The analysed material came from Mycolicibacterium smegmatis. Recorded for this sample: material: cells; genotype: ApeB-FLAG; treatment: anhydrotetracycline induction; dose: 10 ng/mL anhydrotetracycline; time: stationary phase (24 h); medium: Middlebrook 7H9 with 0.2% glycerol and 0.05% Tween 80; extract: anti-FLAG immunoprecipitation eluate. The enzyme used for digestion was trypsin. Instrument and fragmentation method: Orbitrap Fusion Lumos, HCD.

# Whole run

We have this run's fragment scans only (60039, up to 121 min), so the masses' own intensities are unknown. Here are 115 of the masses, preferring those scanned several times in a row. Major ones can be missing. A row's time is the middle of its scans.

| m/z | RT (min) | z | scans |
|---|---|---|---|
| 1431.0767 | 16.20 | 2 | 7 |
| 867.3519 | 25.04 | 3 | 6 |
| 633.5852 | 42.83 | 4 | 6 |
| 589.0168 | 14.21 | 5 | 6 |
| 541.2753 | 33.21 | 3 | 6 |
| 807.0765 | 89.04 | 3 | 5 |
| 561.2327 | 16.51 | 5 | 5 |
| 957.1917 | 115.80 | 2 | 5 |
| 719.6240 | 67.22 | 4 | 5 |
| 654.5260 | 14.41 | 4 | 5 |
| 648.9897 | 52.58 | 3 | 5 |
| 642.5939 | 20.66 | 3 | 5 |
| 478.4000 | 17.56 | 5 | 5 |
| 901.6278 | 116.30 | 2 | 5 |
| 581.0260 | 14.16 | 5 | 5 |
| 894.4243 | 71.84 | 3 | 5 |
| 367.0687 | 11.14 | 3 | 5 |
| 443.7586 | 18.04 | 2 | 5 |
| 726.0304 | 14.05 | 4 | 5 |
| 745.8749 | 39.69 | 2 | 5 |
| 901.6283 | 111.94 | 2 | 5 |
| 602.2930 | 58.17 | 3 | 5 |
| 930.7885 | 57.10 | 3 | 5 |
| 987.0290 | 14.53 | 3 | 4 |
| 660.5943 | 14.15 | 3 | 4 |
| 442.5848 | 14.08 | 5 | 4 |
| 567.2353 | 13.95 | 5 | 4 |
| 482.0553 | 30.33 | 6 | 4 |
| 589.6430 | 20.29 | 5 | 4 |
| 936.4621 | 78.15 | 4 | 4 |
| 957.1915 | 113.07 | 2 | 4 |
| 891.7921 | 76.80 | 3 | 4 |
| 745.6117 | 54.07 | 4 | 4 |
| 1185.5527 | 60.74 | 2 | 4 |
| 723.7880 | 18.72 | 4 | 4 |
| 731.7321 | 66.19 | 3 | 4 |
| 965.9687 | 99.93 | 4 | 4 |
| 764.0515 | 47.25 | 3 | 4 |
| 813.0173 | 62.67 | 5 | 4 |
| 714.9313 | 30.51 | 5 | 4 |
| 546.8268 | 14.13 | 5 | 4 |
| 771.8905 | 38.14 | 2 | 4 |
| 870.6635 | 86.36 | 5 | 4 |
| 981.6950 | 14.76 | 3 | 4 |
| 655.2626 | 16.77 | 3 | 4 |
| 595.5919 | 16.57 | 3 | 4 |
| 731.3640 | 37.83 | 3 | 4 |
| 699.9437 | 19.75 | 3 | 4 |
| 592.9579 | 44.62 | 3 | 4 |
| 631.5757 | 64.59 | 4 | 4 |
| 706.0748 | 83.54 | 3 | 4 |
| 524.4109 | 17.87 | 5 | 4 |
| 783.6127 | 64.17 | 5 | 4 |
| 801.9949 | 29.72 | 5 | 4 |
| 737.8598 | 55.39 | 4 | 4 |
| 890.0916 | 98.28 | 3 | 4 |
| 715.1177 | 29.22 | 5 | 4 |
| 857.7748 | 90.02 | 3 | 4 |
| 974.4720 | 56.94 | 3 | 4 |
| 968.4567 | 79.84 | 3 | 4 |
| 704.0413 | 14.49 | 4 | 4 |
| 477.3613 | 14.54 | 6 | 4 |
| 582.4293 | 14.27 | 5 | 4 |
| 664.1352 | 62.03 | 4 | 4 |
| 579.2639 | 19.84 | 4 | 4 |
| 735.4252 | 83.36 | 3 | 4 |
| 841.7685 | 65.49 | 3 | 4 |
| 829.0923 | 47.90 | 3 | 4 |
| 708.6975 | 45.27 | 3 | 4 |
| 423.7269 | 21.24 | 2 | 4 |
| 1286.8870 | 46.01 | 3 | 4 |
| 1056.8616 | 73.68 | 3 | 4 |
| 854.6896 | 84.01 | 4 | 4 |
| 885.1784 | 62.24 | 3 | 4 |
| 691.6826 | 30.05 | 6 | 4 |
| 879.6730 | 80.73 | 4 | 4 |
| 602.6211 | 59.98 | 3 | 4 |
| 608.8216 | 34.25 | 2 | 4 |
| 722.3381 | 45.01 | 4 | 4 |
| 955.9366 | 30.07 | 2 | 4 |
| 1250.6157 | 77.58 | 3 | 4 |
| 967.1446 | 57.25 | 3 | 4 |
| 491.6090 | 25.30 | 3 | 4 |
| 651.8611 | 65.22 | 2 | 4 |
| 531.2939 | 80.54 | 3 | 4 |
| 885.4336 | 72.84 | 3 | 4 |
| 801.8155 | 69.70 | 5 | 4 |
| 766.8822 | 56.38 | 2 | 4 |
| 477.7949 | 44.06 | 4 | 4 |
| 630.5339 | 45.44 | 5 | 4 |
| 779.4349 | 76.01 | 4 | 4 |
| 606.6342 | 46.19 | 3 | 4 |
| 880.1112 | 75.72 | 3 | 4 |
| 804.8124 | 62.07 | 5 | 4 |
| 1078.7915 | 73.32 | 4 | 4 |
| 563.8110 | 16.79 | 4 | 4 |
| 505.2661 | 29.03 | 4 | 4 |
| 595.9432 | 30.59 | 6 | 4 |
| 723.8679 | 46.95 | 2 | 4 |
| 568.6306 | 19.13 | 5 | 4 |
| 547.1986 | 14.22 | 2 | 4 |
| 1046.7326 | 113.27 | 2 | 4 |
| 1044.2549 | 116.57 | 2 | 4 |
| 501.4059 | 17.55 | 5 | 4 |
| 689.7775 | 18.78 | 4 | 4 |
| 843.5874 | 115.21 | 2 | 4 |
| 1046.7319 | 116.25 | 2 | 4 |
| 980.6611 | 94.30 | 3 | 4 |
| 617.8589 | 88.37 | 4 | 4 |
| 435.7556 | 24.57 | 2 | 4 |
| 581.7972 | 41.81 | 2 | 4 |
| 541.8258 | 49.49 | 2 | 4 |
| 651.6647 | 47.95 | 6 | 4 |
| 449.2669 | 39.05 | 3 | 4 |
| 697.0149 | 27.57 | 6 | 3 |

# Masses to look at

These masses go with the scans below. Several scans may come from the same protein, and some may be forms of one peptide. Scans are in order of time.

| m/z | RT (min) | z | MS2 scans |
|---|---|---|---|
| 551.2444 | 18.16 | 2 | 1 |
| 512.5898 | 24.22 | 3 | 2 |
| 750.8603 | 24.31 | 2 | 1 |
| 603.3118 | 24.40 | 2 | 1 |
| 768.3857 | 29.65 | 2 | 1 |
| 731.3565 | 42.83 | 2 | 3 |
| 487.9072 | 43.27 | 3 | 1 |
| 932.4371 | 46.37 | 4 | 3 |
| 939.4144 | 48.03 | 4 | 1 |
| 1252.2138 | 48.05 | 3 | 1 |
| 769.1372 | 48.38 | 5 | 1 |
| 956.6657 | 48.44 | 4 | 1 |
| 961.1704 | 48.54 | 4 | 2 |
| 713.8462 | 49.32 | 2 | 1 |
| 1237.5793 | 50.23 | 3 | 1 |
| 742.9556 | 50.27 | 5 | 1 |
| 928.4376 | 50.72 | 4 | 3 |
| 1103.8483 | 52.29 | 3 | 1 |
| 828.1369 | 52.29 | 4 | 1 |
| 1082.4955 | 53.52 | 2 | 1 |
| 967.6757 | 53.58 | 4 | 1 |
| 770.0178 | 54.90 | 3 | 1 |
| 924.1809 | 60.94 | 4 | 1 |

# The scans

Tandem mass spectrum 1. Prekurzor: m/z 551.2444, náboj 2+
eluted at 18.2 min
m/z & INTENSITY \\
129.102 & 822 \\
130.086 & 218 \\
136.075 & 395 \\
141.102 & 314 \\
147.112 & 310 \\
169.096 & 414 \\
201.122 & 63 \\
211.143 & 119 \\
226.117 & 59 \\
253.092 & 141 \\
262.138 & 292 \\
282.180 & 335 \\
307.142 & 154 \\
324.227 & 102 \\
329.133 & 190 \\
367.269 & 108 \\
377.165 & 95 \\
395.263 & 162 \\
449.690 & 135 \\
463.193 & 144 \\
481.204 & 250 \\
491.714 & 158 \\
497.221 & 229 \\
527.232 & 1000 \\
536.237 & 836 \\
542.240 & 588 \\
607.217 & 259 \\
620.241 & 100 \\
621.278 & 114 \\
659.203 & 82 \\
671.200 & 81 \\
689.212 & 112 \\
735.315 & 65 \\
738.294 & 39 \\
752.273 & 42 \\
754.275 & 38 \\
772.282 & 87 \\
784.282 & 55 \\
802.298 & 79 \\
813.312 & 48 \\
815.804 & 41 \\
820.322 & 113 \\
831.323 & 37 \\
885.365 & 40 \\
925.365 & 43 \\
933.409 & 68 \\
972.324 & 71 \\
Leading candidate: APILSDSSC(+57.02)K + an aluminium ion in place of three protons (+23.958 Da) (site open) [highly likely, 90%]
Protein: Serine protease 1 (PRSS1, P00760, Bos taurus), a common contaminant
Assigned peaks: 129.102 y1-H2O, 130.086 y1-NH3, 141.102 a2, 147.112 y1, 169.096 b2, 282.180 b3, 307.142 y2, 324.227 PIL internal, 367.269 a4, 395.263 b4, 463.193 y4-H2O, 481.204 y4, 542.240 precursor-H2O++, 621.278 b6, 689.212 y6-H2O, 802.298 y7-H2O

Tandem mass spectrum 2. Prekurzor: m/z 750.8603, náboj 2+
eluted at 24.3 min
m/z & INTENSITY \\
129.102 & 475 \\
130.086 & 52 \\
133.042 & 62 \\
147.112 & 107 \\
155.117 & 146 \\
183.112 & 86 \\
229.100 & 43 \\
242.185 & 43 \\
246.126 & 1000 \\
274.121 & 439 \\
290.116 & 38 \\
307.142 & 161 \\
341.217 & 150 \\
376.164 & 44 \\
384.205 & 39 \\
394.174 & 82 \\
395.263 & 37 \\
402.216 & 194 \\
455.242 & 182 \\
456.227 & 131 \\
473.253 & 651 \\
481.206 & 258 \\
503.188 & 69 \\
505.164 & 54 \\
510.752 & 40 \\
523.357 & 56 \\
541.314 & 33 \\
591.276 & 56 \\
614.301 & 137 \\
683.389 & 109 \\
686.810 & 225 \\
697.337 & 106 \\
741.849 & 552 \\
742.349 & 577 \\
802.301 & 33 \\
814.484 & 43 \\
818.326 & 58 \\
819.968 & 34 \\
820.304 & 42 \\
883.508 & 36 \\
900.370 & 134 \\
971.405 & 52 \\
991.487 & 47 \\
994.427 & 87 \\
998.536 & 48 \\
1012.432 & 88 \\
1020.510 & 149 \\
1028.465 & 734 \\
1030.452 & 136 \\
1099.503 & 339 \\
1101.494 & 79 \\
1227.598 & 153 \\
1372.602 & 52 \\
Against scan 1, this peptide measures about 399.23 Da heavier. Recurring here: that scan's y1, y2 and y4. Shifted by that mass: scan 1's b6 to 1020.510 (b9 here).
Leading candidate: C(+57.02)LKAPILSDSSC(+57.02)K with a sodium ion in place of a proton (+21.982 Da) (unlocalised) [highly likely, 90%]
Protein: Serine protease 1 (PRSS1, P00760, Bos taurus), a common contaminant
Assigned peaks: 129.102 y1-H2O, 130.086 y1-NH3, 133.042 a1, 147.112 y1, 242.185 LK internal, 246.126 a2, 274.121 b2, 290.116 y2-NH3, 307.142 y2, 376.164 y3-H2O, 384.205 b3-H2O, 394.174 y3, 395.263 APIL internal, 402.216 b3, 455.242 b4-H2O, 456.227 b4-NH3, 473.253 b4, 481.206 y4, 614.301 y11++, 683.389 b6, 741.849 precursor-H2O++, 742.349 precursor-NH3++, 818.326 y7, 883.508 b8, 1020.510 b9, 1028.465 y9, 1099.503 y10, 1227.598 y11

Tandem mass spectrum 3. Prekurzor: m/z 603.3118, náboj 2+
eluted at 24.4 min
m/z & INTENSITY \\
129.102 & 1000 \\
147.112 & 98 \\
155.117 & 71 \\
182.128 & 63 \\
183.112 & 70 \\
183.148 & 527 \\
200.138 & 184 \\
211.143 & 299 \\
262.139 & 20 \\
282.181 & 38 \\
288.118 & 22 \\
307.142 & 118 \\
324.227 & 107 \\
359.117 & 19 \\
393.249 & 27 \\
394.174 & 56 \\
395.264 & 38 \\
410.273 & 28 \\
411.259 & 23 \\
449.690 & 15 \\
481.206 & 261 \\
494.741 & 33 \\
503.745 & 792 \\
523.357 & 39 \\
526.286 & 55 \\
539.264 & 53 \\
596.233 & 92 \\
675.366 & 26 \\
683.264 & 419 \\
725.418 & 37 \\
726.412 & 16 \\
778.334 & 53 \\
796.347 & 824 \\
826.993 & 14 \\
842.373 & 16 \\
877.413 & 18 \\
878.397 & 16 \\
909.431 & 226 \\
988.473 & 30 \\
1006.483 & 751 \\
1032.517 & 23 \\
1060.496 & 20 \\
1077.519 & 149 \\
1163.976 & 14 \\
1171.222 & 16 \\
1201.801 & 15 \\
Against scan 1, the neutral mass is about 104.13 Da heavier. The peaks in common include scan 1's y1, y2 and y4. Moved by the same mass: that scan's b6 to 725.418 (b7 here).
Leading candidate: KAPILSDSSC(+57.02)K [almost certain, 99%]
Protein: Serine protease 1 (PRSS1, P00760, Bos taurus), a common contaminant
Assigned peaks: 129.102 y1-H2O, 147.112 y1, 182.128 b2-H2O, 183.112 b2-NH3, 183.148 PI-CO internal, 200.138 b2, 211.143 PI internal, 282.181 API internal, 307.142 y2, 324.227 PIL internal, 393.249 b4-NH3, 394.174 y3, 395.264 APIL internal, 410.273 b4, 411.259 PILS internal, 481.206 y4, 494.741 y9-H2O++, 503.745 y9++, 523.357 b5, 526.286 PILSD internal, 539.264 y10++, 596.233 y5, 683.264 y6, 725.418 b7, 778.334 y7-H2O, 796.347 y7, 909.431 y8, 988.473 y9-H2O, 1006.483 y9, 1060.496 y10-NH3, 1077.519 y10

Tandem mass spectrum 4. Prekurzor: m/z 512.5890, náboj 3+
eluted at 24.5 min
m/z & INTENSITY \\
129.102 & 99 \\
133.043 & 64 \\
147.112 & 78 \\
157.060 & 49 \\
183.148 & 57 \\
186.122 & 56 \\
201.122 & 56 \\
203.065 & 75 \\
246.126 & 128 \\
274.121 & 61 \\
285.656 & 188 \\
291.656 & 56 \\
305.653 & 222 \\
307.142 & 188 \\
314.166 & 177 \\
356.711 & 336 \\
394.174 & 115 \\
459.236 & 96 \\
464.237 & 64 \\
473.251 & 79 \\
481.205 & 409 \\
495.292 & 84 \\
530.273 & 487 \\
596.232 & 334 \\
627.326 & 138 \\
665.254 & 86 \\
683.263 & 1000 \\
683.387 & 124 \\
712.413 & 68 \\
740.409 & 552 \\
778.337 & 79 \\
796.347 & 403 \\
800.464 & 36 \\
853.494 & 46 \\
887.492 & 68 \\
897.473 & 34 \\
Against scan 2, the neutral mass is about 35.04 Da heavier. The peaks in common include that scan's y1, y2, y3 and y4.
Leading candidate: (+57.02)-C(+57.02)LKAPILSDSSC(+57.02)K [about even, 55%]; alternatively C(+57.02)LK(+57.02)APILSDSSC(+57.02)K [less likely, 35%]
The peaks do not settle the modification site.
Protein: Serine protease 1 (PRSS1, P00760, Bos taurus), a common contaminant
Assigned peaks (best match): 129.102 y1-H2O, 133.043 imm. C(cam), 147.112 y1, 201.122 LS internal, 203.065 SD internal, 305.653 b5-NH3++, 307.142 y2, 314.166 b5++, 394.174 y3, 459.236 b3, 481.205 y4, 530.273 b4, 596.232 y5, 627.326 b5, 665.254 y6-H2O, 683.263 y6, 712.413 a6, 740.409 b6, 778.337 y7-H2O, 796.347 y7, 853.494 b7

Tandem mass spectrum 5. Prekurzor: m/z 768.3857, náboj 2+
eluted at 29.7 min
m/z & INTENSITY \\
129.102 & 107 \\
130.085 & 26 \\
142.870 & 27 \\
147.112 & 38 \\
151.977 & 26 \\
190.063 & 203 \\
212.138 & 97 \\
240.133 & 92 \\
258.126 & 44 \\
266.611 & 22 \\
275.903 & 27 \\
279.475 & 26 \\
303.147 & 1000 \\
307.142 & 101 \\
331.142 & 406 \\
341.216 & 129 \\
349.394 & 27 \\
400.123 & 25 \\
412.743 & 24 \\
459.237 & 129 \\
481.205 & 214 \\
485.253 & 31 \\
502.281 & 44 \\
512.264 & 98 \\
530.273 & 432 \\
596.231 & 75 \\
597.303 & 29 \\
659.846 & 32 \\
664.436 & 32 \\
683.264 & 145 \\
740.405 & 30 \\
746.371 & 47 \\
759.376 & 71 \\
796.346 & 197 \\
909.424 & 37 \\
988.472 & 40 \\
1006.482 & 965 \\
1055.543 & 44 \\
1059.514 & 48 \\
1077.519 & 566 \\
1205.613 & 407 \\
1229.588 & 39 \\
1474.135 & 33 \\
Compared with scan 2, the neutral mass is about 35.05 Da heavier. The peaks in common include that scan's y1, y2 and y4. Shifted by that mass: that scan's b9 to 1055.543.
Leading candidate: (+57.02)-C(+57.02)LKAPILSDSSC(+57.02)K [highly likely, 90%]
Protein: Serine protease 1 (PRSS1, P00760, Bos taurus), a common contaminant
Assigned peaks: 129.102 y1-H2O, 130.085 y1-NH3, 147.112 y1, 190.063 a1, 303.147 a2, 307.142 y2, 331.142 b2, 459.237 b3, 481.205 y4, 502.281 a4, 512.264 b4-H2O, 530.273 b4, 596.231 y5, 659.846 y12++, 683.264 y6, 740.405 b6, 759.376 precursor-H2O++, 796.346 y7, 909.424 y8, 988.472 y9-H2O, 1006.482 y9, 1055.543 b9, 1059.514 y10-H2O, 1077.519 y10, 1205.613 y11

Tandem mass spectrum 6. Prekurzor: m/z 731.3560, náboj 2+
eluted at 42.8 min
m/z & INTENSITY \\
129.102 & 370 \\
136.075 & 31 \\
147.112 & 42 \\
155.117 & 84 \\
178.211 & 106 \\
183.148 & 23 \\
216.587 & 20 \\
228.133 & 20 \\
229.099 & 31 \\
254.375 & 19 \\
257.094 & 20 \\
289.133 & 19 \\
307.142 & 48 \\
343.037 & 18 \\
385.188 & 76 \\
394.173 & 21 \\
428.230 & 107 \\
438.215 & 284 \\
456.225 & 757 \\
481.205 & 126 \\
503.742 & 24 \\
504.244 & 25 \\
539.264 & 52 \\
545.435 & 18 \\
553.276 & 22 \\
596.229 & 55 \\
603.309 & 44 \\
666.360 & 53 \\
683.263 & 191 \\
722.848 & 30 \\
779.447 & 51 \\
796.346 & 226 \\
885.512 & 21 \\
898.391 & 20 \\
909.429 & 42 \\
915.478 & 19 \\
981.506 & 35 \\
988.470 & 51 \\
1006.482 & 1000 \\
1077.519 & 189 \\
Compared with scan 5, the neutral mass is about 74.06 Da lighter. Shared peaks include scan 5's y2, y4, y5, y6, y7, y8, y9 and y10. Shifted by that mass: scan 5's b4 to 456.225, b6 to 666.360, b9 to 981.506.
Leading candidate: C(+39.99)LKAPILSDSSC(+57.02)K [more likely than not, 75%]
Protein: Serine protease 1 (PRSS1, P00760, Bos taurus), a common contaminant, if the peptide is right
Assigned peaks: 129.102 y1-H2O, 147.112 y1, 229.099 a2, 257.094 b2, 289.133 y2-H2O, 307.142 y2, 385.188 b3, 394.173 y3, 428.230 a4, 438.215 b4-H2O, 456.225 b4, 481.205 y4, 503.742 y9++, 504.244 y9++ 13C, 539.264 y10++, 553.276 b5, 596.229 y5, 603.309 y11++, 666.360 b6, 683.263 y6, 779.447 b7, 796.346 y7, 909.429 y8, 981.506 b9, 988.470 y9-H2O, 1006.482 y9, 1077.519 y10

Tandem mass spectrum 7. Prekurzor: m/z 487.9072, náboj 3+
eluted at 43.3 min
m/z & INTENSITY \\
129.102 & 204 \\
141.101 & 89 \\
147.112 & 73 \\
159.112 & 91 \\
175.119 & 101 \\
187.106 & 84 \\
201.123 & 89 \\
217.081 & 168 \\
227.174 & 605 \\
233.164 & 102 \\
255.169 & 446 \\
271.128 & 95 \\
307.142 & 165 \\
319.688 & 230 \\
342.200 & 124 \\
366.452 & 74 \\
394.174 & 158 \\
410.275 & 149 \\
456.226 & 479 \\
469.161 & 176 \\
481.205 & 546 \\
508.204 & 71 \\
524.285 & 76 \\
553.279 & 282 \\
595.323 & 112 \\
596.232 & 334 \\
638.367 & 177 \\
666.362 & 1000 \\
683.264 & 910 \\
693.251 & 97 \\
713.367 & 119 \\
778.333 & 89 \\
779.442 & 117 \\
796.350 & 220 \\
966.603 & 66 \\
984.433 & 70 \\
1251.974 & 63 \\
Against scan 5, the neutral mass is about 74.06 Da lighter. Shared peaks include that scan's y1, y2, y4, y5, y6 and y7. Shifted by that mass: scan 5's b4 to 456.226, b6 to 666.362.
Leading candidate: C(+39.99)LKAPILSDSSC(+57.02)K [more likely than not, 70%]
Protein: Serine protease 1 (PRSS1, P00760, Bos taurus), a common contaminant, if the peptide is right
Assigned peaks: 129.102 y1-H2O, 147.112 y1, 201.123 LS internal, 227.174 IL internal, 307.142 y2, 394.174 y3, 410.275 LKAP internal, 456.226 b4, 481.205 y4, 553.279 b5, 596.232 y5, 638.367 a6, 666.362 b6, 683.264 y6, 778.333 y7-H2O, 779.442 b7, 796.350 y7

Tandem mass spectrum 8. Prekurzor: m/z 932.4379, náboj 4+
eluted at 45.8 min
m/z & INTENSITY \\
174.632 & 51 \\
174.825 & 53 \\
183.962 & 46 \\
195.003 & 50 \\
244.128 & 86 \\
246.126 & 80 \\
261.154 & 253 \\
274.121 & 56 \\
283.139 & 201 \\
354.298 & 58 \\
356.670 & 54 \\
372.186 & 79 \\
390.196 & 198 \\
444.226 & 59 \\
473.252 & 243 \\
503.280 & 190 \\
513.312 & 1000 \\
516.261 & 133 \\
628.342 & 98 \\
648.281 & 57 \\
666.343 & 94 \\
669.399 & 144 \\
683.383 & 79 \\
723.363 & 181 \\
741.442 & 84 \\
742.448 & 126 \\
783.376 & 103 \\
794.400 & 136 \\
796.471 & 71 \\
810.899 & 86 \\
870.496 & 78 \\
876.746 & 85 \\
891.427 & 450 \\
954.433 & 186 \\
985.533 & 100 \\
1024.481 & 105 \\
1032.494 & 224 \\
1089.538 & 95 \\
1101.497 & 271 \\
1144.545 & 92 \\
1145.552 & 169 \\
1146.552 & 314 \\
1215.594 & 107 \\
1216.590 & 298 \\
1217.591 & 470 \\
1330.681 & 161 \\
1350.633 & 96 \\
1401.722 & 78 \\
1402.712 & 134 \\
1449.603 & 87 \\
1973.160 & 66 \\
Relative to scan 2, this peptide measures about 2226.02 Da heavier. Shared peaks include that scan's b2, b4 and b6.
Leading candidate: C(+57.02)LKAPILSDSSC(+57.02)KSAYPGQITSNM(+15.99)FC(+57.02)AGYLEGGK [highly likely, 90%]
Protein: Serine protease 1 (PRSS1, P00760, Bos taurus), a common contaminant
Assigned peaks: 244.128 y3-NH3, 246.126 a2, 261.154 y3, 274.121 b2, 283.139 PGQ internal, 372.186 y4-H2O, 390.196 y4, 473.252 b4, 503.280 y5, 666.343 y6, 683.383 b6, 723.363 y7, 794.400 y8, 796.471 b7, 891.427 b16++, 954.433 y9, 1032.494 b19++, 1101.497 y10, 1449.603 y13

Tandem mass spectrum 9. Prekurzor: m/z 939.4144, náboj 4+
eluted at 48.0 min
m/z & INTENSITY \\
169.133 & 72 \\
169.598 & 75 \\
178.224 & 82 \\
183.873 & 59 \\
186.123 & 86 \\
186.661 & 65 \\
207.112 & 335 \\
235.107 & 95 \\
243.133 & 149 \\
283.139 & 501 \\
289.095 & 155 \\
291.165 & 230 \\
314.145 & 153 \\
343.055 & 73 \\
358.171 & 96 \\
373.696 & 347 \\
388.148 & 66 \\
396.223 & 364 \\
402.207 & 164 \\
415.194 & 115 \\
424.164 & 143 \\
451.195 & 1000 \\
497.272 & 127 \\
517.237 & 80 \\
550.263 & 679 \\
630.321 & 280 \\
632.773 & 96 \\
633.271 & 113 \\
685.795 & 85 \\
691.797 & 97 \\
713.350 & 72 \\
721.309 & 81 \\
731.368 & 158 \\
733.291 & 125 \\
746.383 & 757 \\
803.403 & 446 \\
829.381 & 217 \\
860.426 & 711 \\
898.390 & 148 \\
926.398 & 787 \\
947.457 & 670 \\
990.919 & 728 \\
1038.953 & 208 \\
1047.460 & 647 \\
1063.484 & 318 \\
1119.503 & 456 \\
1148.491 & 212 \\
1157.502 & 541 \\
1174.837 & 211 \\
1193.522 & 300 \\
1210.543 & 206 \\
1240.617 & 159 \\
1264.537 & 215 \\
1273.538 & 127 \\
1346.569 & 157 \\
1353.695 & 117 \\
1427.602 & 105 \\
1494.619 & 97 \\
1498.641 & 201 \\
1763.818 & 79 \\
Leading candidate: AYPGQITSNMFC(+57.02)AGYLEGGKDSC(+57.02)QGDSGGPVVC(+57.02)SGK [almost certain, 99%]
Protein: Serine protease 1 (PRSS1, P00760, Bos taurus), a common contaminant
Assigned peaks: 186.123 y2-H2O, 207.112 a2, 235.107 b2, 243.133 LE internal, 283.139 PGQ internal, 289.095 C(+57.02)Q internal, 291.165 y3, 314.145 b3-H2O, 358.171 GGKD internal, 373.696 y7++, 396.223 PGQI internal, 402.207 y8++, 451.195 y4, 497.272 PGQIT internal, 517.237 b5, 550.263 y5, 630.321 b6, 731.368 b7, 746.383 y7, 803.403 y8, 860.426 y9, 926.398 y19++, 947.457 y10, 990.919 y20++, 1038.953 y21-NH3++, 1047.460 y21++, 1063.484 b10, 1119.503 y12, 1148.491 y23-H2O++, 1157.502 y23++, 1193.522 b11-NH3, 1210.543 b11, 1346.569 y26++, 1494.619 y15, 1498.641 b14

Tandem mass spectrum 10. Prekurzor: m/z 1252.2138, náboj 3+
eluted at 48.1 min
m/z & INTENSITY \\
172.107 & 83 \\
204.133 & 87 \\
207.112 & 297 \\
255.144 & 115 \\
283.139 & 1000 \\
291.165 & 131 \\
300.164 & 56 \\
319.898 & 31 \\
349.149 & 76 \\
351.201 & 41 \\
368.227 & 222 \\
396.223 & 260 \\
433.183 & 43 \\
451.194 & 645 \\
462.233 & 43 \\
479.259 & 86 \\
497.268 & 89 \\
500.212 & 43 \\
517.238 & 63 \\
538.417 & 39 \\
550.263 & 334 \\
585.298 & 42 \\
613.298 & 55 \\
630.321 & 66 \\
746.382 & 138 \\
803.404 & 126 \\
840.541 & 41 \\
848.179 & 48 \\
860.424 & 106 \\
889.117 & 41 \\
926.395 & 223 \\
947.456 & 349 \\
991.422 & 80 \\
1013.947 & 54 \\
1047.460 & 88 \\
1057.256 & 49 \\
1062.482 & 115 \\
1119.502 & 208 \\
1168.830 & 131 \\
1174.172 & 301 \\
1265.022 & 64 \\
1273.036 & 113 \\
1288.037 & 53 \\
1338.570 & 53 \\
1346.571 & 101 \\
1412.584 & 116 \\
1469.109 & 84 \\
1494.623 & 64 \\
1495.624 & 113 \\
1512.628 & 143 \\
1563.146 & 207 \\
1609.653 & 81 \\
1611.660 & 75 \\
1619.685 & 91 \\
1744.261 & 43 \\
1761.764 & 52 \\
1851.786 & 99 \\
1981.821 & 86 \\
Same neutral mass as scan 9, in a different charge state and at about the same time. Recurring here: that scan's y8, y9, y10, y12, y15, y19++, y21++ and y26++.
Leading candidate: AYPGQITSNMFC(+57.02)AGYLEGGKDSC(+57.02)QGDSGGPVVC(+57.02)SGK [almost certain, 99%]
Protein: Serine protease 1 (PRSS1, P00760, Bos taurus), a common contaminant
Assigned peaks: 204.133 y2, 207.112 a2, 283.139 PGQ internal, 291.165 y3, 396.223 PGQI internal, 433.183 y4-H2O, 451.194 y4, 497.268 PGQIT internal, 500.212 b5-NH3, 517.238 b5, 550.263 y5, 613.298 b6-NH3, 630.321 b6, 746.382 y7, 803.404 y8, 860.424 y9, 926.395 y19++, 947.456 y10, 1047.460 y21++, 1062.482 y11, 1119.502 y12, 1174.172 y34+++, 1273.036 y25++, 1346.571 y26++, 1469.109 y28++, 1494.623 y15, 1495.624 y15 13C, 1512.628 y29++, 1563.146 y30++, 1609.653 y16, 1619.685 y31++, 1851.786 y19

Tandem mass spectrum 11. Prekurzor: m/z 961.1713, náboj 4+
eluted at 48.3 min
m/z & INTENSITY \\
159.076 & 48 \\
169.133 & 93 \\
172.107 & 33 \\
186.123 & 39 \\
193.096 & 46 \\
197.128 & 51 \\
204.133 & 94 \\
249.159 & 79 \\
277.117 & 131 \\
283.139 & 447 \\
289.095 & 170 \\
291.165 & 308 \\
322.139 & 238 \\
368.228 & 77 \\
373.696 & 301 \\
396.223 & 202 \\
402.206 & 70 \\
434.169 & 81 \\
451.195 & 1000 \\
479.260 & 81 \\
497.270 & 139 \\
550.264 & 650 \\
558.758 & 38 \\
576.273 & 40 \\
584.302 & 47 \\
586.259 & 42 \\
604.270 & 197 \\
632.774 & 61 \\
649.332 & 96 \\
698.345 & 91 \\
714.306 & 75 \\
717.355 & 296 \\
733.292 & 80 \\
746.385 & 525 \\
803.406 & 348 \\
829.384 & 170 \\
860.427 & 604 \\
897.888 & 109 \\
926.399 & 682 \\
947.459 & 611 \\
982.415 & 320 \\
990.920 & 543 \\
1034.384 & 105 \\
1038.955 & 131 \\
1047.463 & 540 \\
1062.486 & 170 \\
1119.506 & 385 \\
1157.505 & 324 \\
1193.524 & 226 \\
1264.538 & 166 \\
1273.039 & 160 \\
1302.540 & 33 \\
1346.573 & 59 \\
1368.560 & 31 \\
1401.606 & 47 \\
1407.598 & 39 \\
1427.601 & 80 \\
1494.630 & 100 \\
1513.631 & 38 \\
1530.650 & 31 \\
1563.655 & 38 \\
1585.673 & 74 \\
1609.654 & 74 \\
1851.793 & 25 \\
Against scan 9, this peptide measures about 87.03 Da heavier. Shared peaks include scan 9's y10, y12, y15, y19++, y20++, y21++, y23++ and y26++. Moved by the same mass: that scan's b2 to 322.139 (b3 here), b5 to 604.270 (b6 here), b6 to 717.355 (b7 here), b14 to 1585.673 (b15 here).
Leading candidate: SAYPGQITSNMFC(+57.02)AGYLEGGKDSC(+57.02)QGDSGGPVVC(+57.02)SGK [almost certain, 99%]
Protein: Serine protease 1 (PRSS1, P00760, Bos taurus), a common contaminant
Assigned peaks: 159.076 b2, 169.133 PV-CO internal, 186.123 y2-H2O, 197.128 PV internal, 204.133 y2, 283.139 PGQ internal, 289.095 C(+57.02)Q internal, 291.165 y3, 322.139 b3, 373.696 y7++, 396.223 PGQI internal, 402.206 y8++, 434.169 y4-NH3, 451.195 y4, 497.270 PGQIT internal, 550.264 y5, 576.273 a6, 584.302 PGQITS internal, 586.259 b6-H2O, 604.270 b6, 649.332 y6, 717.355 b7, 746.385 y7, 803.406 y8, 860.427 y9, 897.888 y18++, 926.399 y19++, 947.459 y10, 982.415 y20-NH3++, 990.920 y20++, 1038.955 y21-NH3++, 1047.463 y21++, 1062.486 y11, 1119.506 y12, 1157.505 y23++, 1273.039 y25++, 1346.573 y26++, 1407.598 y14, 1494.630 y15, 1585.673 b15, 1609.654 y16, 1851.793 y19

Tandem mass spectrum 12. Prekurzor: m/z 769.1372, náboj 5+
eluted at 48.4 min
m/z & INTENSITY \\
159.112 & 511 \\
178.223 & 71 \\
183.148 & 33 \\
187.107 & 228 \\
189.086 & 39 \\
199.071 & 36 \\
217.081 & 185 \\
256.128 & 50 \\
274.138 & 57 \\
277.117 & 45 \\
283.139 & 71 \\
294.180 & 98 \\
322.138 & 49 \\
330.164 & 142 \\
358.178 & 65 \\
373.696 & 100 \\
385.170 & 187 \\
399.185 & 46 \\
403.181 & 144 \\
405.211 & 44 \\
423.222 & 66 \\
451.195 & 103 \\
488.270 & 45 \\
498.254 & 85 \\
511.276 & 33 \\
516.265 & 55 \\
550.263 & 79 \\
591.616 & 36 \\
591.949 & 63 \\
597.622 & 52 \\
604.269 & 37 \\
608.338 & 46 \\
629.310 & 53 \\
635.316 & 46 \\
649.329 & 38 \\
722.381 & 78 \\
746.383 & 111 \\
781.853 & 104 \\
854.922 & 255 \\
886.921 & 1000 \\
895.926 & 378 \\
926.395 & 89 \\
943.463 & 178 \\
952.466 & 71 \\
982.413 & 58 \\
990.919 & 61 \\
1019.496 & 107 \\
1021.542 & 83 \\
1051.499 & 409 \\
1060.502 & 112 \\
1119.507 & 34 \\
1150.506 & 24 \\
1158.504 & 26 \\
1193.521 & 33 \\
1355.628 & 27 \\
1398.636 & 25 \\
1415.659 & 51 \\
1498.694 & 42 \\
Same neutral mass as scan 11, in a different charge state and at about the same time. Recurring here: scan 11's y4, y5, y6, y7, y7++, y12, y19++ and y20++.
Leading candidate: SAYPGQITSNMFC(+57.02)AGYLEGGKDSC(+57.02)QGDSGGPVVC(+57.02)SGK [highly likely, 90%]
Protein: Serine protease 1 (PRSS1, P00760, Bos taurus), a common contaminant
Assigned peaks: 187.107 y2-NH3, 274.138 y3-NH3, 322.138 b3, 373.696 y7++, 451.195 y4, 550.263 y5, 604.269 b6, 649.329 y6, 746.383 y7, 926.395 y19++, 982.413 y20-NH3++, 990.919 y20++, 1119.507 y12, 1150.506 b11

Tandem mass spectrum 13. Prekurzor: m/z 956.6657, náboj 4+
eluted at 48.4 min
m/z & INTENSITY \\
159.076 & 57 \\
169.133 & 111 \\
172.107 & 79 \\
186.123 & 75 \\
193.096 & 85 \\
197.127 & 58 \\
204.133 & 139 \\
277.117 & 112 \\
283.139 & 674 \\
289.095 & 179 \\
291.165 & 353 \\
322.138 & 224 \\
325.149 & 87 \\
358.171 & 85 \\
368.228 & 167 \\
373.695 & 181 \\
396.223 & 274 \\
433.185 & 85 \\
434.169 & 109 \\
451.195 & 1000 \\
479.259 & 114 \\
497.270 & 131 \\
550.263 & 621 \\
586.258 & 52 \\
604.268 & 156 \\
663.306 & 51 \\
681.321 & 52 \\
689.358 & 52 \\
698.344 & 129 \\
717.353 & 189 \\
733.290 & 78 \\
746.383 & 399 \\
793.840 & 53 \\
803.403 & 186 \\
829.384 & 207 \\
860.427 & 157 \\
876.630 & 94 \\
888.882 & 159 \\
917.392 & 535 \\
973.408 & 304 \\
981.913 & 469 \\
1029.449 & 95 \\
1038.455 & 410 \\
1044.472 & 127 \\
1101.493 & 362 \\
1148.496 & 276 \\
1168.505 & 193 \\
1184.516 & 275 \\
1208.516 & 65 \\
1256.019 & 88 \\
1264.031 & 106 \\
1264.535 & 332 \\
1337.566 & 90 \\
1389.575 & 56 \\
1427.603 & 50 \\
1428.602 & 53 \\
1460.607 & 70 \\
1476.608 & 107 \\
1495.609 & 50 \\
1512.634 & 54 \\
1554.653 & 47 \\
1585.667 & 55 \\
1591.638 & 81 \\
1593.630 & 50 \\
Leading candidate: SAYPGQITSNMFC(+57.02)AGYLEGGKDSC(+57.02)QGD(-18.01)SGGPVVC(+57.02)SGK [about even, 45%]; alternatively SAYPGQITSNMFC(+57.02)AGYLEGGKDSC(+57.02)QGDS(-18.01)GGPVVC(+57.02)SGK [about even, 45%]
The peaks do not settle the modification site.
Protein: Serine protease 1 (PRSS1, P00760, Bos taurus), a common contaminant
Assigned peaks (best match): 159.076 b2, 169.133 PV-CO internal, 186.123 y2-H2O, 197.127 PV internal, 204.133 y2, 283.139 PGQ internal, 289.095 C(+57.02)Q internal, 291.165 y3, 322.138 b3, 358.171 GGKD internal, 373.695 y7++, 396.223 PGQI internal, 433.185 y4-H2O, 434.169 y4-NH3, 451.195 y4, 497.270 PGQIT internal, 550.263 y5, 586.258 b6-H2O, 604.268 b6, 689.358 a7, 717.353 b7, 746.383 y7, 803.403 y8, 860.427 y9, 888.882 y18++, 917.392 y19++, 973.408 y20-NH3++, 981.913 y20++, 1029.449 y21-H2O++, 1038.455 y21++, 1044.472 y11, 1101.493 y12, 1148.496 y23++, 1264.031 y25++, 1337.566 y26++, 1389.575 y14, 1476.608 y15, 1585.667 b15, 1591.638 y16

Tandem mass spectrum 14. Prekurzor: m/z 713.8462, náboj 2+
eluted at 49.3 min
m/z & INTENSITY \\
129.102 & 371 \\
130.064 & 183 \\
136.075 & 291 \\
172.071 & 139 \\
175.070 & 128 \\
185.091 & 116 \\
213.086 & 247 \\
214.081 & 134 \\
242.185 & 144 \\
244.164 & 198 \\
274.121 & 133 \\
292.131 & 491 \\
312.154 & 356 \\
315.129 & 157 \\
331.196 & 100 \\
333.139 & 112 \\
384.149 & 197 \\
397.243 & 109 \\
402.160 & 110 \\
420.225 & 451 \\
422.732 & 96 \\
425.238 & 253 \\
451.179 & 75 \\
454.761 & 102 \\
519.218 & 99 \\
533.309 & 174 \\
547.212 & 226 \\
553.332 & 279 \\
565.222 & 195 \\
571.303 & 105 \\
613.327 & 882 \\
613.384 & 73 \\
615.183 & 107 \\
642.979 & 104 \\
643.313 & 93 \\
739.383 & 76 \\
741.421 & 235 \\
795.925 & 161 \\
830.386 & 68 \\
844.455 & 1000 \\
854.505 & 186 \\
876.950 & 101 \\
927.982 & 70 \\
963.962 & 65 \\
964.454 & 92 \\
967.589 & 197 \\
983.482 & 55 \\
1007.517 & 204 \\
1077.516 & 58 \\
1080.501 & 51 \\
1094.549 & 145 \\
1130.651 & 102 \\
Leading candidate: SSGTSYPDVLKC(+57.02)L [almost certain, 99%]
Protein: Serine protease 1 (PRSS1, P00760, Bos taurus), a common contaminant
Assigned peaks: 136.075 imm. Y, 175.070 b2, 214.081 b3-H2O, 274.121 y2-H2O, 292.131 y2, 312.154 PDV internal, 315.129 b4-H2O, 333.139 b4, 402.160 b5-H2O, 420.225 y3, 422.732 y7++, 425.238 PDVL internal, 533.309 y4, 553.332 PDVLK internal, 565.222 b6-H2O, 844.455 y7, 1007.517 y8, 1077.516 y9-NH3, 1094.549 y9

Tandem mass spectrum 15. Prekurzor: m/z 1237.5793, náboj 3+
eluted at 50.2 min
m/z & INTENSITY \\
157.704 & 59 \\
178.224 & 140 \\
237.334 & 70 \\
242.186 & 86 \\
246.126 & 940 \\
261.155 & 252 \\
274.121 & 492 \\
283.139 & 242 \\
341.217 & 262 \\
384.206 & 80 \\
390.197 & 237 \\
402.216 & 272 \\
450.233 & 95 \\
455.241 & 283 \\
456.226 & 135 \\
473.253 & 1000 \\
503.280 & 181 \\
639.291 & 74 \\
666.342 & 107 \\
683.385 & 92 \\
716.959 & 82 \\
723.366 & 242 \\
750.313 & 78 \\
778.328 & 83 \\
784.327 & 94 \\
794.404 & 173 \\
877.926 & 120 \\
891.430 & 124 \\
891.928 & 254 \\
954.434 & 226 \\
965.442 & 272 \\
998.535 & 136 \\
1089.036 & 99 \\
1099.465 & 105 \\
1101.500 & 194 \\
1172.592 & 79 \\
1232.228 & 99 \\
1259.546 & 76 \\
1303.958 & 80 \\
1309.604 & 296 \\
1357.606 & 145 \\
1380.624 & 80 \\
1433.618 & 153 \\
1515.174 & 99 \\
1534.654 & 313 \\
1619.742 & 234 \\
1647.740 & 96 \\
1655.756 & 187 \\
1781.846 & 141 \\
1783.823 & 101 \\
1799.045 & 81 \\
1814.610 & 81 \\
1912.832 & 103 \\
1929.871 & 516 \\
Relative to scan 8, the neutral mass is about 16.01 Da lighter. Recurring here: that scan's y3, y4, y5, y6, y7, y8, y9 and y10. Shifted by that mass: scan 8's y13 to 1433.618.
Leading candidate: C(+57.02)LKAPILSDSSC(+57.02)KSAYPGQITSNMFC(+57.02)AGYLEGGK [almost certain, 99%]
Protein: Serine protease 1 (PRSS1, P00760, Bos taurus), a common contaminant
Assigned peaks: 242.186 LK internal, 246.126 a2, 261.155 y3, 274.121 b2, 283.139 PGQ internal, 384.206 b3-H2O, 390.197 y4, 402.216 b3, 450.233 KSAY internal, 455.241 b4-H2O, 456.226 b4-NH3, 473.253 b4, 503.280 y5, 666.342 y6, 683.385 b6, 723.366 y7, 794.404 y8, 891.430 b16++, 891.928 b16++ 13C, 954.434 y9, 965.442 y18++, 998.535 b9, 1089.036 b20++, 1101.500 y10, 1172.592 b11, 1433.618 y13, 1534.654 y14, 1619.742 y30++, 1647.740 y15, 1781.846 b16, 1912.832 y18-NH3, 1929.871 y18

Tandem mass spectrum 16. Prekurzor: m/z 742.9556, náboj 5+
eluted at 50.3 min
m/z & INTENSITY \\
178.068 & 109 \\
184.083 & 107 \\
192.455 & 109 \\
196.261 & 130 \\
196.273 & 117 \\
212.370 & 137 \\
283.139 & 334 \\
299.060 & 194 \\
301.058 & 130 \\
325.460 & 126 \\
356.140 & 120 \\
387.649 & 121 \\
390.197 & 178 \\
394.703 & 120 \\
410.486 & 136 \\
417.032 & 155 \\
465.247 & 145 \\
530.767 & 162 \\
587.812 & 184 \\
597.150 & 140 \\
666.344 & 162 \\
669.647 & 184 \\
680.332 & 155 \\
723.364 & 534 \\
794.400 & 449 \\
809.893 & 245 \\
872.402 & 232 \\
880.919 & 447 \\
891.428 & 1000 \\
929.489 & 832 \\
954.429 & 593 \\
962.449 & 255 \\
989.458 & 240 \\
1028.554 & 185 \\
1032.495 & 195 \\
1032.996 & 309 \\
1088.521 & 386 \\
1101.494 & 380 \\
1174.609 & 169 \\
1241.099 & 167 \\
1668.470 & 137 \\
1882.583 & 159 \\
The same neutral mass as scan 15, at another charge and at about the same time. The peaks in common include that scan's b16++, y4, y6, y7, y8, y9 and y10.
Leading candidate: C(+57.02)LKAPILSDSSC(+57.02)KSAYPGQITSNMFC(+57.02)AGYLEGGK [highly likely, 90%]
Protein: Serine protease 1 (PRSS1, P00760, Bos taurus), a common contaminant
Assigned peaks: 283.139 PGQ internal, 390.197 y4, 666.344 y6, 723.364 y7, 794.400 y8, 809.893 b15++, 891.428 b16++, 954.429 y9, 1032.495 b19++, 1032.996 b19++ 13C, 1101.494 y10

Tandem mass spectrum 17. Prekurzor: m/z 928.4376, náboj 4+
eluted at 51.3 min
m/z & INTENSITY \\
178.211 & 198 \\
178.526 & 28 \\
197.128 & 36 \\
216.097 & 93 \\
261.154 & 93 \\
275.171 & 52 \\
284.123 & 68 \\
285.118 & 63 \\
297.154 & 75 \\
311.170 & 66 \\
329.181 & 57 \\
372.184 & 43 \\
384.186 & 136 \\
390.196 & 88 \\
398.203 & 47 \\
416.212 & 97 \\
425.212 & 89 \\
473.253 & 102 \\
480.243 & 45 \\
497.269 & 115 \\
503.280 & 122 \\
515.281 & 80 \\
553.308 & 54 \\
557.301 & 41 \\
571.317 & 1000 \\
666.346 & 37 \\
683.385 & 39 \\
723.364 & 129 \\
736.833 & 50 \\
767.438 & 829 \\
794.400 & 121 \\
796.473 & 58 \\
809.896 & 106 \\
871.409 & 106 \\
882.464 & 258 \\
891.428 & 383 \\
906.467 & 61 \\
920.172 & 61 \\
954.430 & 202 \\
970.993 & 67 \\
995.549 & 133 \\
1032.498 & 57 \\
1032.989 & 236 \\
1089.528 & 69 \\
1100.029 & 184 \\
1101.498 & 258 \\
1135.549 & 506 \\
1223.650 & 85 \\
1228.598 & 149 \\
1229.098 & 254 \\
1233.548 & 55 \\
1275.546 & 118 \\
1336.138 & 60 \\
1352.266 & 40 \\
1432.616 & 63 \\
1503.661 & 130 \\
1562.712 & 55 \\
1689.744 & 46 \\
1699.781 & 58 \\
Same neutral mass as scan 15, at another charge. Shared peaks include scan 15's y3, y4, y5, y6, y7, y8, y9 and y10.
Leading candidate: C(+57.02)LKAPILSDSSC(+57.02)KSAYPGQITSNMFC(+57.02)AGYLEGGK [highly likely, 90%]
Protein: Serine protease 1 (PRSS1, P00760, Bos taurus), a common contaminant
Assigned peaks: 261.154 y3, 372.184 y4-H2O, 390.196 y4, 473.253 b4, 497.269 PGQIT internal, 503.280 y5, 666.346 y6, 683.385 b6, 723.364 y7, 794.400 y8, 796.473 b7, 809.896 b15++, 891.428 b16++, 954.430 y9, 1032.498 b19++, 1101.498 y10, 1562.712 y29-NH3++
Apparently also in the isolation window: ISQSVAEEEMERTALDIDPVPGAAQK, charge 3, m/z 928.80; its peaks: 275.171 y2, 329.181 b3, 416.212 b4, 515.281 b5, 571.317 y6, 767.438 y8, 882.464 y9, 995.549 y10, 1223.650 y12

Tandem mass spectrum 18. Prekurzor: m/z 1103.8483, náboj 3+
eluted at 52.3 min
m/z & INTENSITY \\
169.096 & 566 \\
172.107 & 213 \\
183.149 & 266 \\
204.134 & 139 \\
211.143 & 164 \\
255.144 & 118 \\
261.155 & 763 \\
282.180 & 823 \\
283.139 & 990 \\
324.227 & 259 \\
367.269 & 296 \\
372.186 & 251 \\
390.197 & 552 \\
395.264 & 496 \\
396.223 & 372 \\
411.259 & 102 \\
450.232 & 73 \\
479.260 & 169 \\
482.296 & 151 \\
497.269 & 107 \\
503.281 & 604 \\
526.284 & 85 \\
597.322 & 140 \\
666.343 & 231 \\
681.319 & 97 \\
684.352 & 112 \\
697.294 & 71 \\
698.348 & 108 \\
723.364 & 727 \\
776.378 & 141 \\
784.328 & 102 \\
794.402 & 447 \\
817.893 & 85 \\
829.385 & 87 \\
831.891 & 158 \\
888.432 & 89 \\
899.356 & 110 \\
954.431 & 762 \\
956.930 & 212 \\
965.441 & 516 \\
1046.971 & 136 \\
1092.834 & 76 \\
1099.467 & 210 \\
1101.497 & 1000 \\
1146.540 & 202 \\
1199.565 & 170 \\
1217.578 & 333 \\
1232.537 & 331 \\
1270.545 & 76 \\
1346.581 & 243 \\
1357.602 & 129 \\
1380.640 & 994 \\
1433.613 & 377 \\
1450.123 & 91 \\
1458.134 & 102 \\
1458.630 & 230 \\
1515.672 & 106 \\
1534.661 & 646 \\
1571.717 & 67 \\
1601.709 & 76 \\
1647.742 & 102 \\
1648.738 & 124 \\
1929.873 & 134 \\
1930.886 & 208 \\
Relative to scan 15, the neutral mass is about 401.19 Da lighter. Recurring here: that scan's y8, y9, y10, y13, y14, y15, y18 and y18++. Moved by the same mass, divided by the ion's charge: scan 15's b16 to 1380.640 (b13 here), b20++ to 888.432 (b17++ here).
Leading candidate: APILSDSSC(+57.02)KSAYPGQITSNMFC(+57.02)AGYLEGGK [almost certain, 99%]
Protein: Serine protease 1 (PRSS1, P00760, Bos taurus), a common contaminant
Assigned peaks: 169.096 b2, 183.149 PI-CO internal, 204.134 y2, 211.143 PI internal, 261.155 y3, 282.180 b3, 283.139 PGQ internal, 324.227 PIL internal, 367.269 a4, 372.186 y4-H2O, 390.197 y4, 395.264 b4, 396.223 PGQI internal, 411.259 PILS internal, 450.232 KSAY internal, 482.296 b5, 497.269 PGQIT internal, 503.281 y5, 526.284 PILSD internal, 597.322 b6, 666.343 y6, 684.352 b7, 723.364 y7, 794.402 y8, 831.891 b16++, 888.432 b17++, 954.431 y9, 956.930 y18-NH3++, 965.441 y18++, 1046.971 y19++, 1101.497 y10, 1146.540 b11, 1199.565 b12-H2O, 1217.578 b12, 1232.537 y11, 1346.581 y12, 1380.640 b13, 1433.613 y13, 1458.134 y27++, 1458.630 y27++ 13C, 1534.661 y14, 1647.742 y15, 1648.738 y15 13C, 1929.873 y18, 1930.886 y18 13C

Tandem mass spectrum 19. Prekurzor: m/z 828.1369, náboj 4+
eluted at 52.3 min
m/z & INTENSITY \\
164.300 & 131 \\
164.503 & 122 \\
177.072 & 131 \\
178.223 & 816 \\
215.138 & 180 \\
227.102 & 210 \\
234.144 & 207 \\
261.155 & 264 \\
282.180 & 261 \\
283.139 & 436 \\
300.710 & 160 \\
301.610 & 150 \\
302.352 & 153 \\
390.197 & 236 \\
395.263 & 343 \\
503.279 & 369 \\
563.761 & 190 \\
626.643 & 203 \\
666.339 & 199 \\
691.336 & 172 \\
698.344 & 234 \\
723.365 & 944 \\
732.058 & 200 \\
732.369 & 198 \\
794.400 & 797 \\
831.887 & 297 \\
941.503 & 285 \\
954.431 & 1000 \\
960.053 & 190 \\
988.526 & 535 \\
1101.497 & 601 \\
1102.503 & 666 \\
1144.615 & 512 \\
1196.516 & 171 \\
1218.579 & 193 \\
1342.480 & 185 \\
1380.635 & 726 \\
The same neutral mass as scan 18, at another charge and at about the same time. Recurring here: scan 18's y3, y4, y5, y6, y7, y8, y9 and y10.
Leading candidate: APILSDSSC(+57.02)KSAYPGQITSNMFC(+57.02)AGYLEGGK [highly likely, 90%]
Protein: Serine protease 1 (PRSS1, P00760, Bos taurus), a common contaminant
Assigned peaks: 215.138 IT internal, 261.155 y3, 282.180 b3, 283.139 PGQ internal, 390.197 y4, 395.263 b4, 503.279 y5, 666.339 y6, 723.365 y7, 794.400 y8, 831.887 b16++, 954.431 y9, 1101.497 y10, 1102.503 y10 13C, 1380.635 b13

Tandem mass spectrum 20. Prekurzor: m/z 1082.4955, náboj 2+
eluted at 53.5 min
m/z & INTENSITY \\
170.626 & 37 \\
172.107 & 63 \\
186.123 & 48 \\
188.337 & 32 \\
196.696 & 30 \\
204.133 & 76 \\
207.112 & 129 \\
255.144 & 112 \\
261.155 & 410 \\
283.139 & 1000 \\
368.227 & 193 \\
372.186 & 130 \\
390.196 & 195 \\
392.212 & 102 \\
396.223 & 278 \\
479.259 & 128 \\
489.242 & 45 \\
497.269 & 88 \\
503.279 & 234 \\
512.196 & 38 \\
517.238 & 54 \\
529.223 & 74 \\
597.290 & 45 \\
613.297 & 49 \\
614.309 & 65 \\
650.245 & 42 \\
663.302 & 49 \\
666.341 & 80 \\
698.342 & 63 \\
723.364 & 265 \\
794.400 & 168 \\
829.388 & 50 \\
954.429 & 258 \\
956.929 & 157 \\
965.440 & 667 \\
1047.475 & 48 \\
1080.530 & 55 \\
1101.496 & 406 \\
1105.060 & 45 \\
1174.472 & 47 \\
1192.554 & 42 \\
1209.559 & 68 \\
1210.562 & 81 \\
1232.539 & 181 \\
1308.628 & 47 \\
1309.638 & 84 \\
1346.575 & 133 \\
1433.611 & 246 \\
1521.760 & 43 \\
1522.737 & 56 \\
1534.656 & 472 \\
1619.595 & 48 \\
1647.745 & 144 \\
Against scan 19, this peptide measures about 1145.54 Da lighter. The peaks in common include that scan's y3, y4, y5, y6, y7, y8, y9 and y10.
Leading candidate: AYPGQITSNMFC(+57.02)AGYLEGGK [almost certain, 99%]
Protein: Serine protease 1 (PRSS1, P00760, Bos taurus), a common contaminant
Assigned peaks: 186.123 y2-H2O, 204.133 y2, 207.112 a2, 261.155 y3, 283.139 PGQ internal, 372.186 y4-H2O, 390.196 y4, 396.223 PGQI internal, 489.242 a5, 497.269 PGQIT internal, 503.279 y5, 517.238 b5, 613.297 b6-NH3, 666.341 y6, 723.364 y7, 794.400 y8, 954.429 y9, 956.929 y18-NH3++, 965.440 y18++, 1101.496 y10, 1232.539 y11, 1346.575 y12, 1433.611 y13, 1534.656 y14, 1647.745 y15

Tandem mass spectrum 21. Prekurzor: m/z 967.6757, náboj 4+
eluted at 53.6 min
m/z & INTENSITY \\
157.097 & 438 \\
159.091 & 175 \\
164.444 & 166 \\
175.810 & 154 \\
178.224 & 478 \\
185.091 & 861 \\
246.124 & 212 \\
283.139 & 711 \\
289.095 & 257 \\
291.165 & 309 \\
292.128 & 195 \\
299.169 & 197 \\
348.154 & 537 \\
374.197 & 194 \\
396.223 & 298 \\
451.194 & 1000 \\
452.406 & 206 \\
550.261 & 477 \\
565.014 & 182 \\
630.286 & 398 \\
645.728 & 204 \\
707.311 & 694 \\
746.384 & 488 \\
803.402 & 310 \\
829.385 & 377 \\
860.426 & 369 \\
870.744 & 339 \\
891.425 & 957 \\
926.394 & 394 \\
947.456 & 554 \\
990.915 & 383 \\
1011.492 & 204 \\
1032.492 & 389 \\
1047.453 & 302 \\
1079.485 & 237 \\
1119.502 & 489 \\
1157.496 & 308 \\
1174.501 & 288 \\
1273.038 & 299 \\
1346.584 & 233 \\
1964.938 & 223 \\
Leading candidate: (+26.02)-SAYPGQITSNMFC(+57.02)AGYLEGGKDSC(+57.02)QGDSGGPVVC(+57.02)SGK [less likely, 35%]
Protein: Serine protease 1 (PRSS1, P00760, Bos taurus), a common contaminant, if the peptide is right
Assigned peaks: 157.097 a2, 185.091 b2, 283.139 PGQ internal, 289.095 C(+57.02)Q internal, 291.165 y3, 292.128 AGY internal, 299.169 GQI internal, 348.154 b3, 396.223 PGQI internal, 451.194 y4, 550.261 y5, 630.286 b6, 746.384 y7, 803.402 y8, 860.426 y9, 926.394 y19++, 947.456 y10, 990.915 y20++, 1047.453 y21++, 1119.502 y12, 1157.496 y23++, 1273.038 y25++, 1346.584 y26++

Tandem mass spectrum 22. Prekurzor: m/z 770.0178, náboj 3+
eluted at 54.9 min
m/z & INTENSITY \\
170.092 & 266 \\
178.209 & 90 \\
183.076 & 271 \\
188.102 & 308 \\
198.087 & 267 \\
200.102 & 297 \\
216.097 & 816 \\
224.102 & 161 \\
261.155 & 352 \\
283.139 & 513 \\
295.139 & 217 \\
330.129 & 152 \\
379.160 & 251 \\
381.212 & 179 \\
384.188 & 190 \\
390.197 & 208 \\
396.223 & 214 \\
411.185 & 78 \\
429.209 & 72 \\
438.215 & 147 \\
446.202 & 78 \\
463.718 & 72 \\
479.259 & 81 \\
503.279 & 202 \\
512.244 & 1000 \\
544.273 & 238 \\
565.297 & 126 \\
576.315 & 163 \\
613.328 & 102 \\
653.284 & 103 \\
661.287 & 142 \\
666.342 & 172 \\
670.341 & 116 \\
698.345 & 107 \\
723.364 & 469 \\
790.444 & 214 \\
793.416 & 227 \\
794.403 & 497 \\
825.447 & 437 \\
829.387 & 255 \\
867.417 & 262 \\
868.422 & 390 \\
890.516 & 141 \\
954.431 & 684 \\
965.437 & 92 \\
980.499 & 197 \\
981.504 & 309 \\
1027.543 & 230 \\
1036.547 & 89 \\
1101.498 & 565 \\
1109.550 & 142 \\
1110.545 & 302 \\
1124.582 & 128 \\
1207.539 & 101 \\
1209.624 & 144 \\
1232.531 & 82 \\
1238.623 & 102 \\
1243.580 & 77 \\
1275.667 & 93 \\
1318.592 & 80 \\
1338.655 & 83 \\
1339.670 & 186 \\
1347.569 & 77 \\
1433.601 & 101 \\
Against scan 20, the neutral mass is about 144.06 Da heavier. The peaks in common include that scan's y6, y7, y8, y9, y10, y11, y13 and y18++. Moved by the same mass: that scan's b5 to 661.287 (b6 here).
Leading candidate: (+57.02)-SAYPGQITSNMFC(+57.02)AGYLEGGK [more likely than not, 70%]
Protein: Serine protease 1 (PRSS1, P00760, Bos taurus), a common contaminant, if the peptide is right
Assigned peaks: 188.102 a2, 198.087 b2-H2O, 216.097 b2, 261.155 y3, 283.139 PGQ internal, 379.160 b3, 390.197 y4, 396.223 PGQI internal, 446.202 YPGQ internal, 503.279 y5, 661.287 b6, 666.342 y6, 723.364 y7, 794.403 y8, 954.431 y9, 965.437 y18++, 1101.498 y10, 1207.539 b11, 1232.531 y11, 1433.601 y13

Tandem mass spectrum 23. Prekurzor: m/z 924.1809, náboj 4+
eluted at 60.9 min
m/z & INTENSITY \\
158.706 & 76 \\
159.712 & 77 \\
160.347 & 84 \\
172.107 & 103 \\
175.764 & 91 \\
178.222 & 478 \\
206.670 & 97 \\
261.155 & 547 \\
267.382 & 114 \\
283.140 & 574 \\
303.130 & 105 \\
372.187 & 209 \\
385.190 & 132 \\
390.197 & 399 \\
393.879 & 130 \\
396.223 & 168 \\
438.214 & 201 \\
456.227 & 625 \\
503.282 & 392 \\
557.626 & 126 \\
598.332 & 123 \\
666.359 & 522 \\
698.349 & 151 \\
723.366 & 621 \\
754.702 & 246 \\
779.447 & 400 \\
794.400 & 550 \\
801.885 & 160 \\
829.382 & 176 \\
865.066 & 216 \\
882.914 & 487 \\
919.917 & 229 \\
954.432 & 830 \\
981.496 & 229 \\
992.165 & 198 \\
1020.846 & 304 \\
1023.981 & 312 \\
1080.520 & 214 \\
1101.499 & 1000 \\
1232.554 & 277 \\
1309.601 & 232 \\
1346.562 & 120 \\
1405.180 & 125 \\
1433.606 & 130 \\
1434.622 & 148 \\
Relative to scan 15, the neutral mass is about 17.02 Da lighter. Shared peaks include scan 15's y3, y4, y5, y7, y8, y9, y10 and y13. Shifted by that mass, divided by the ion's charge: that scan's b3 to 385.190, b4 to 456.227, b6 to 666.359, b9 to 981.496, b16++ to 882.914.
Leading candidate: C(+39.99)LKAPILSDSSC(+57.02)KSAYPGQITSNMFC(+57.02)AGYLEGGK [more likely than not, 70%]
Protein: Serine protease 1 (PRSS1, P00760, Bos taurus), a common contaminant, if the peptide is right
Assigned peaks: 261.155 y3, 283.140 PGQ internal, 303.130 TSN internal, 372.187 y4-H2O, 385.190 b3, 390.197 y4, 396.223 PGQI internal, 438.214 b4-H2O, 456.227 b4, 503.282 y5, 666.359 b6, 723.366 y7, 779.447 b7, 794.400 y8, 865.066 b24+++, 882.914 b16++, 919.917 precursor-NH3++++, 954.432 y9, 981.496 b9, 1023.981 b19++, 1080.520 b20++, 1101.499 y10, 1232.554 y11, 1346.562 y12, 1433.606 y13

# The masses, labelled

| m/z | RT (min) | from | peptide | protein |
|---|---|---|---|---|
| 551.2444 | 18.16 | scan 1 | APILSDSSC(+57.02)K and an aluminium ion in place of three protons (+23.958 Da), position not fixed by the fragments | PRSS1 of Bos taurus, a contaminant |
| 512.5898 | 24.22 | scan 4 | (+57.02)-C(+57.02)LKAPILSDSSC(+57.02)K (site uncertain) | PRSS1 of Bos taurus, a contaminant |
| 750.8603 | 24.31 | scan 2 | C(+57.02)LKAPILSDSSC(+57.02)K and a sodium ion in place of a proton (+21.982 Da), position not fixed by the fragments | PRSS1 of Bos taurus, a contaminant |
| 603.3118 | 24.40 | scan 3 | KAPILSDSSC(+57.02)K | PRSS1 of Bos taurus, a contaminant |
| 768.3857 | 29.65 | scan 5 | (+57.02)-C(+57.02)LKAPILSDSSC(+57.02)K | PRSS1 of Bos taurus, a contaminant |
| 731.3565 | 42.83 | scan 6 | C(+39.99)LKAPILSDSSC(+57.02)K (uncertain) | PRSS1 of Bos taurus, a contaminant, if the peptide is right |
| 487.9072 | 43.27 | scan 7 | C(+39.99)LKAPILSDSSC(+57.02)K (uncertain) | PRSS1 of Bos taurus, a contaminant, if the peptide is right |
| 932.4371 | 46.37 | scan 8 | C(+57.02)LKAPILSDSSC(+57.02)KSAYPGQITSNM(+15.99)FC(+57.02)AGYLEGGK | PRSS1 of Bos taurus, a contaminant |
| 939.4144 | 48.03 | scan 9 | AYPGQITSNMFC(+57.02)AGYLEGGKDSC(+57.02)QGDSGGPVVC(+57.02)SGK | PRSS1 of Bos taurus, a contaminant |
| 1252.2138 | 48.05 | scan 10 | AYPGQITSNMFC(+57.02)AGYLEGGKDSC(+57.02)QGDSGGPVVC(+57.02)SGK | PRSS1 of Bos taurus, a contaminant |
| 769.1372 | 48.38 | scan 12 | SAYPGQITSNMFC(+57.02)AGYLEGGKDSC(+57.02)QGDSGGPVVC(+57.02)SGK | PRSS1 of Bos taurus, a contaminant |
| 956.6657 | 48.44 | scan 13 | SAYPGQITSNMFC(+57.02)AGYLEGGKDSC(+57.02)QGD(-18.01)SGGPVVC(+57.02)SGK (site uncertain) | PRSS1 of Bos taurus, a contaminant |
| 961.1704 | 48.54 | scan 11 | SAYPGQITSNMFC(+57.02)AGYLEGGKDSC(+57.02)QGDSGGPVVC(+57.02)SGK | PRSS1 of Bos taurus, a contaminant |
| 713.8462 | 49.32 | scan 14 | SSGTSYPDVLKC(+57.02)L | PRSS1 of Bos taurus, a contaminant |
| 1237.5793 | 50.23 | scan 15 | C(+57.02)LKAPILSDSSC(+57.02)KSAYPGQITSNMFC(+57.02)AGYLEGGK | PRSS1 of Bos taurus, a contaminant |
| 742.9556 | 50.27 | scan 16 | C(+57.02)LKAPILSDSSC(+57.02)KSAYPGQITSNMFC(+57.02)AGYLEGGK | PRSS1 of Bos taurus, a contaminant |
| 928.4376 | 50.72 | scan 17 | C(+57.02)LKAPILSDSSC(+57.02)KSAYPGQITSNMFC(+57.02)AGYLEGGK | PRSS1 of Bos taurus, a contaminant |
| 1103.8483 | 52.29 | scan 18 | APILSDSSC(+57.02)KSAYPGQITSNMFC(+57.02)AGYLEGGK | PRSS1 of Bos taurus, a contaminant |
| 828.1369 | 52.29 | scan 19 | APILSDSSC(+57.02)KSAYPGQITSNMFC(+57.02)AGYLEGGK | PRSS1 of Bos taurus, a contaminant |
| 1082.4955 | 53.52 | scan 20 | AYPGQITSNMFC(+57.02)AGYLEGGK | PRSS1 of Bos taurus, a contaminant |
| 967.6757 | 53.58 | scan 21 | (+26.02)-SAYPGQITSNMFC(+57.02)AGYLEGGKDSC(+57.02)QGDSGGPVVC(+57.02)SGK (only a guess) | PRSS1 of Bos taurus, a contaminant, if the peptide is right |
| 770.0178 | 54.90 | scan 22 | (+57.02)-SAYPGQITSNMFC(+57.02)AGYLEGGK (uncertain) | PRSS1 of Bos taurus, a contaminant, if the peptide is right |
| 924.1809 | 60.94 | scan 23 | C(+39.99)LKAPILSDSSC(+57.02)KSAYPGQITSNMFC(+57.02)AGYLEGGK (uncertain) | PRSS1 of Bos taurus, a contaminant, if the peptide is right |

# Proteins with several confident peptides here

- Scans 1, 2, 3, 4, 5, 8, 9, 10, 11, 12, 13, 14, 15, 16, 17, 18, 19 and 20: 9 peptides of Serine protease 1 (PRSS1, P00760, Bos taurus), a common contaminant. These scans cover residues 149-209 of its 246 residues. Scans 6, 7, 21, 22 and 23 may belong here too.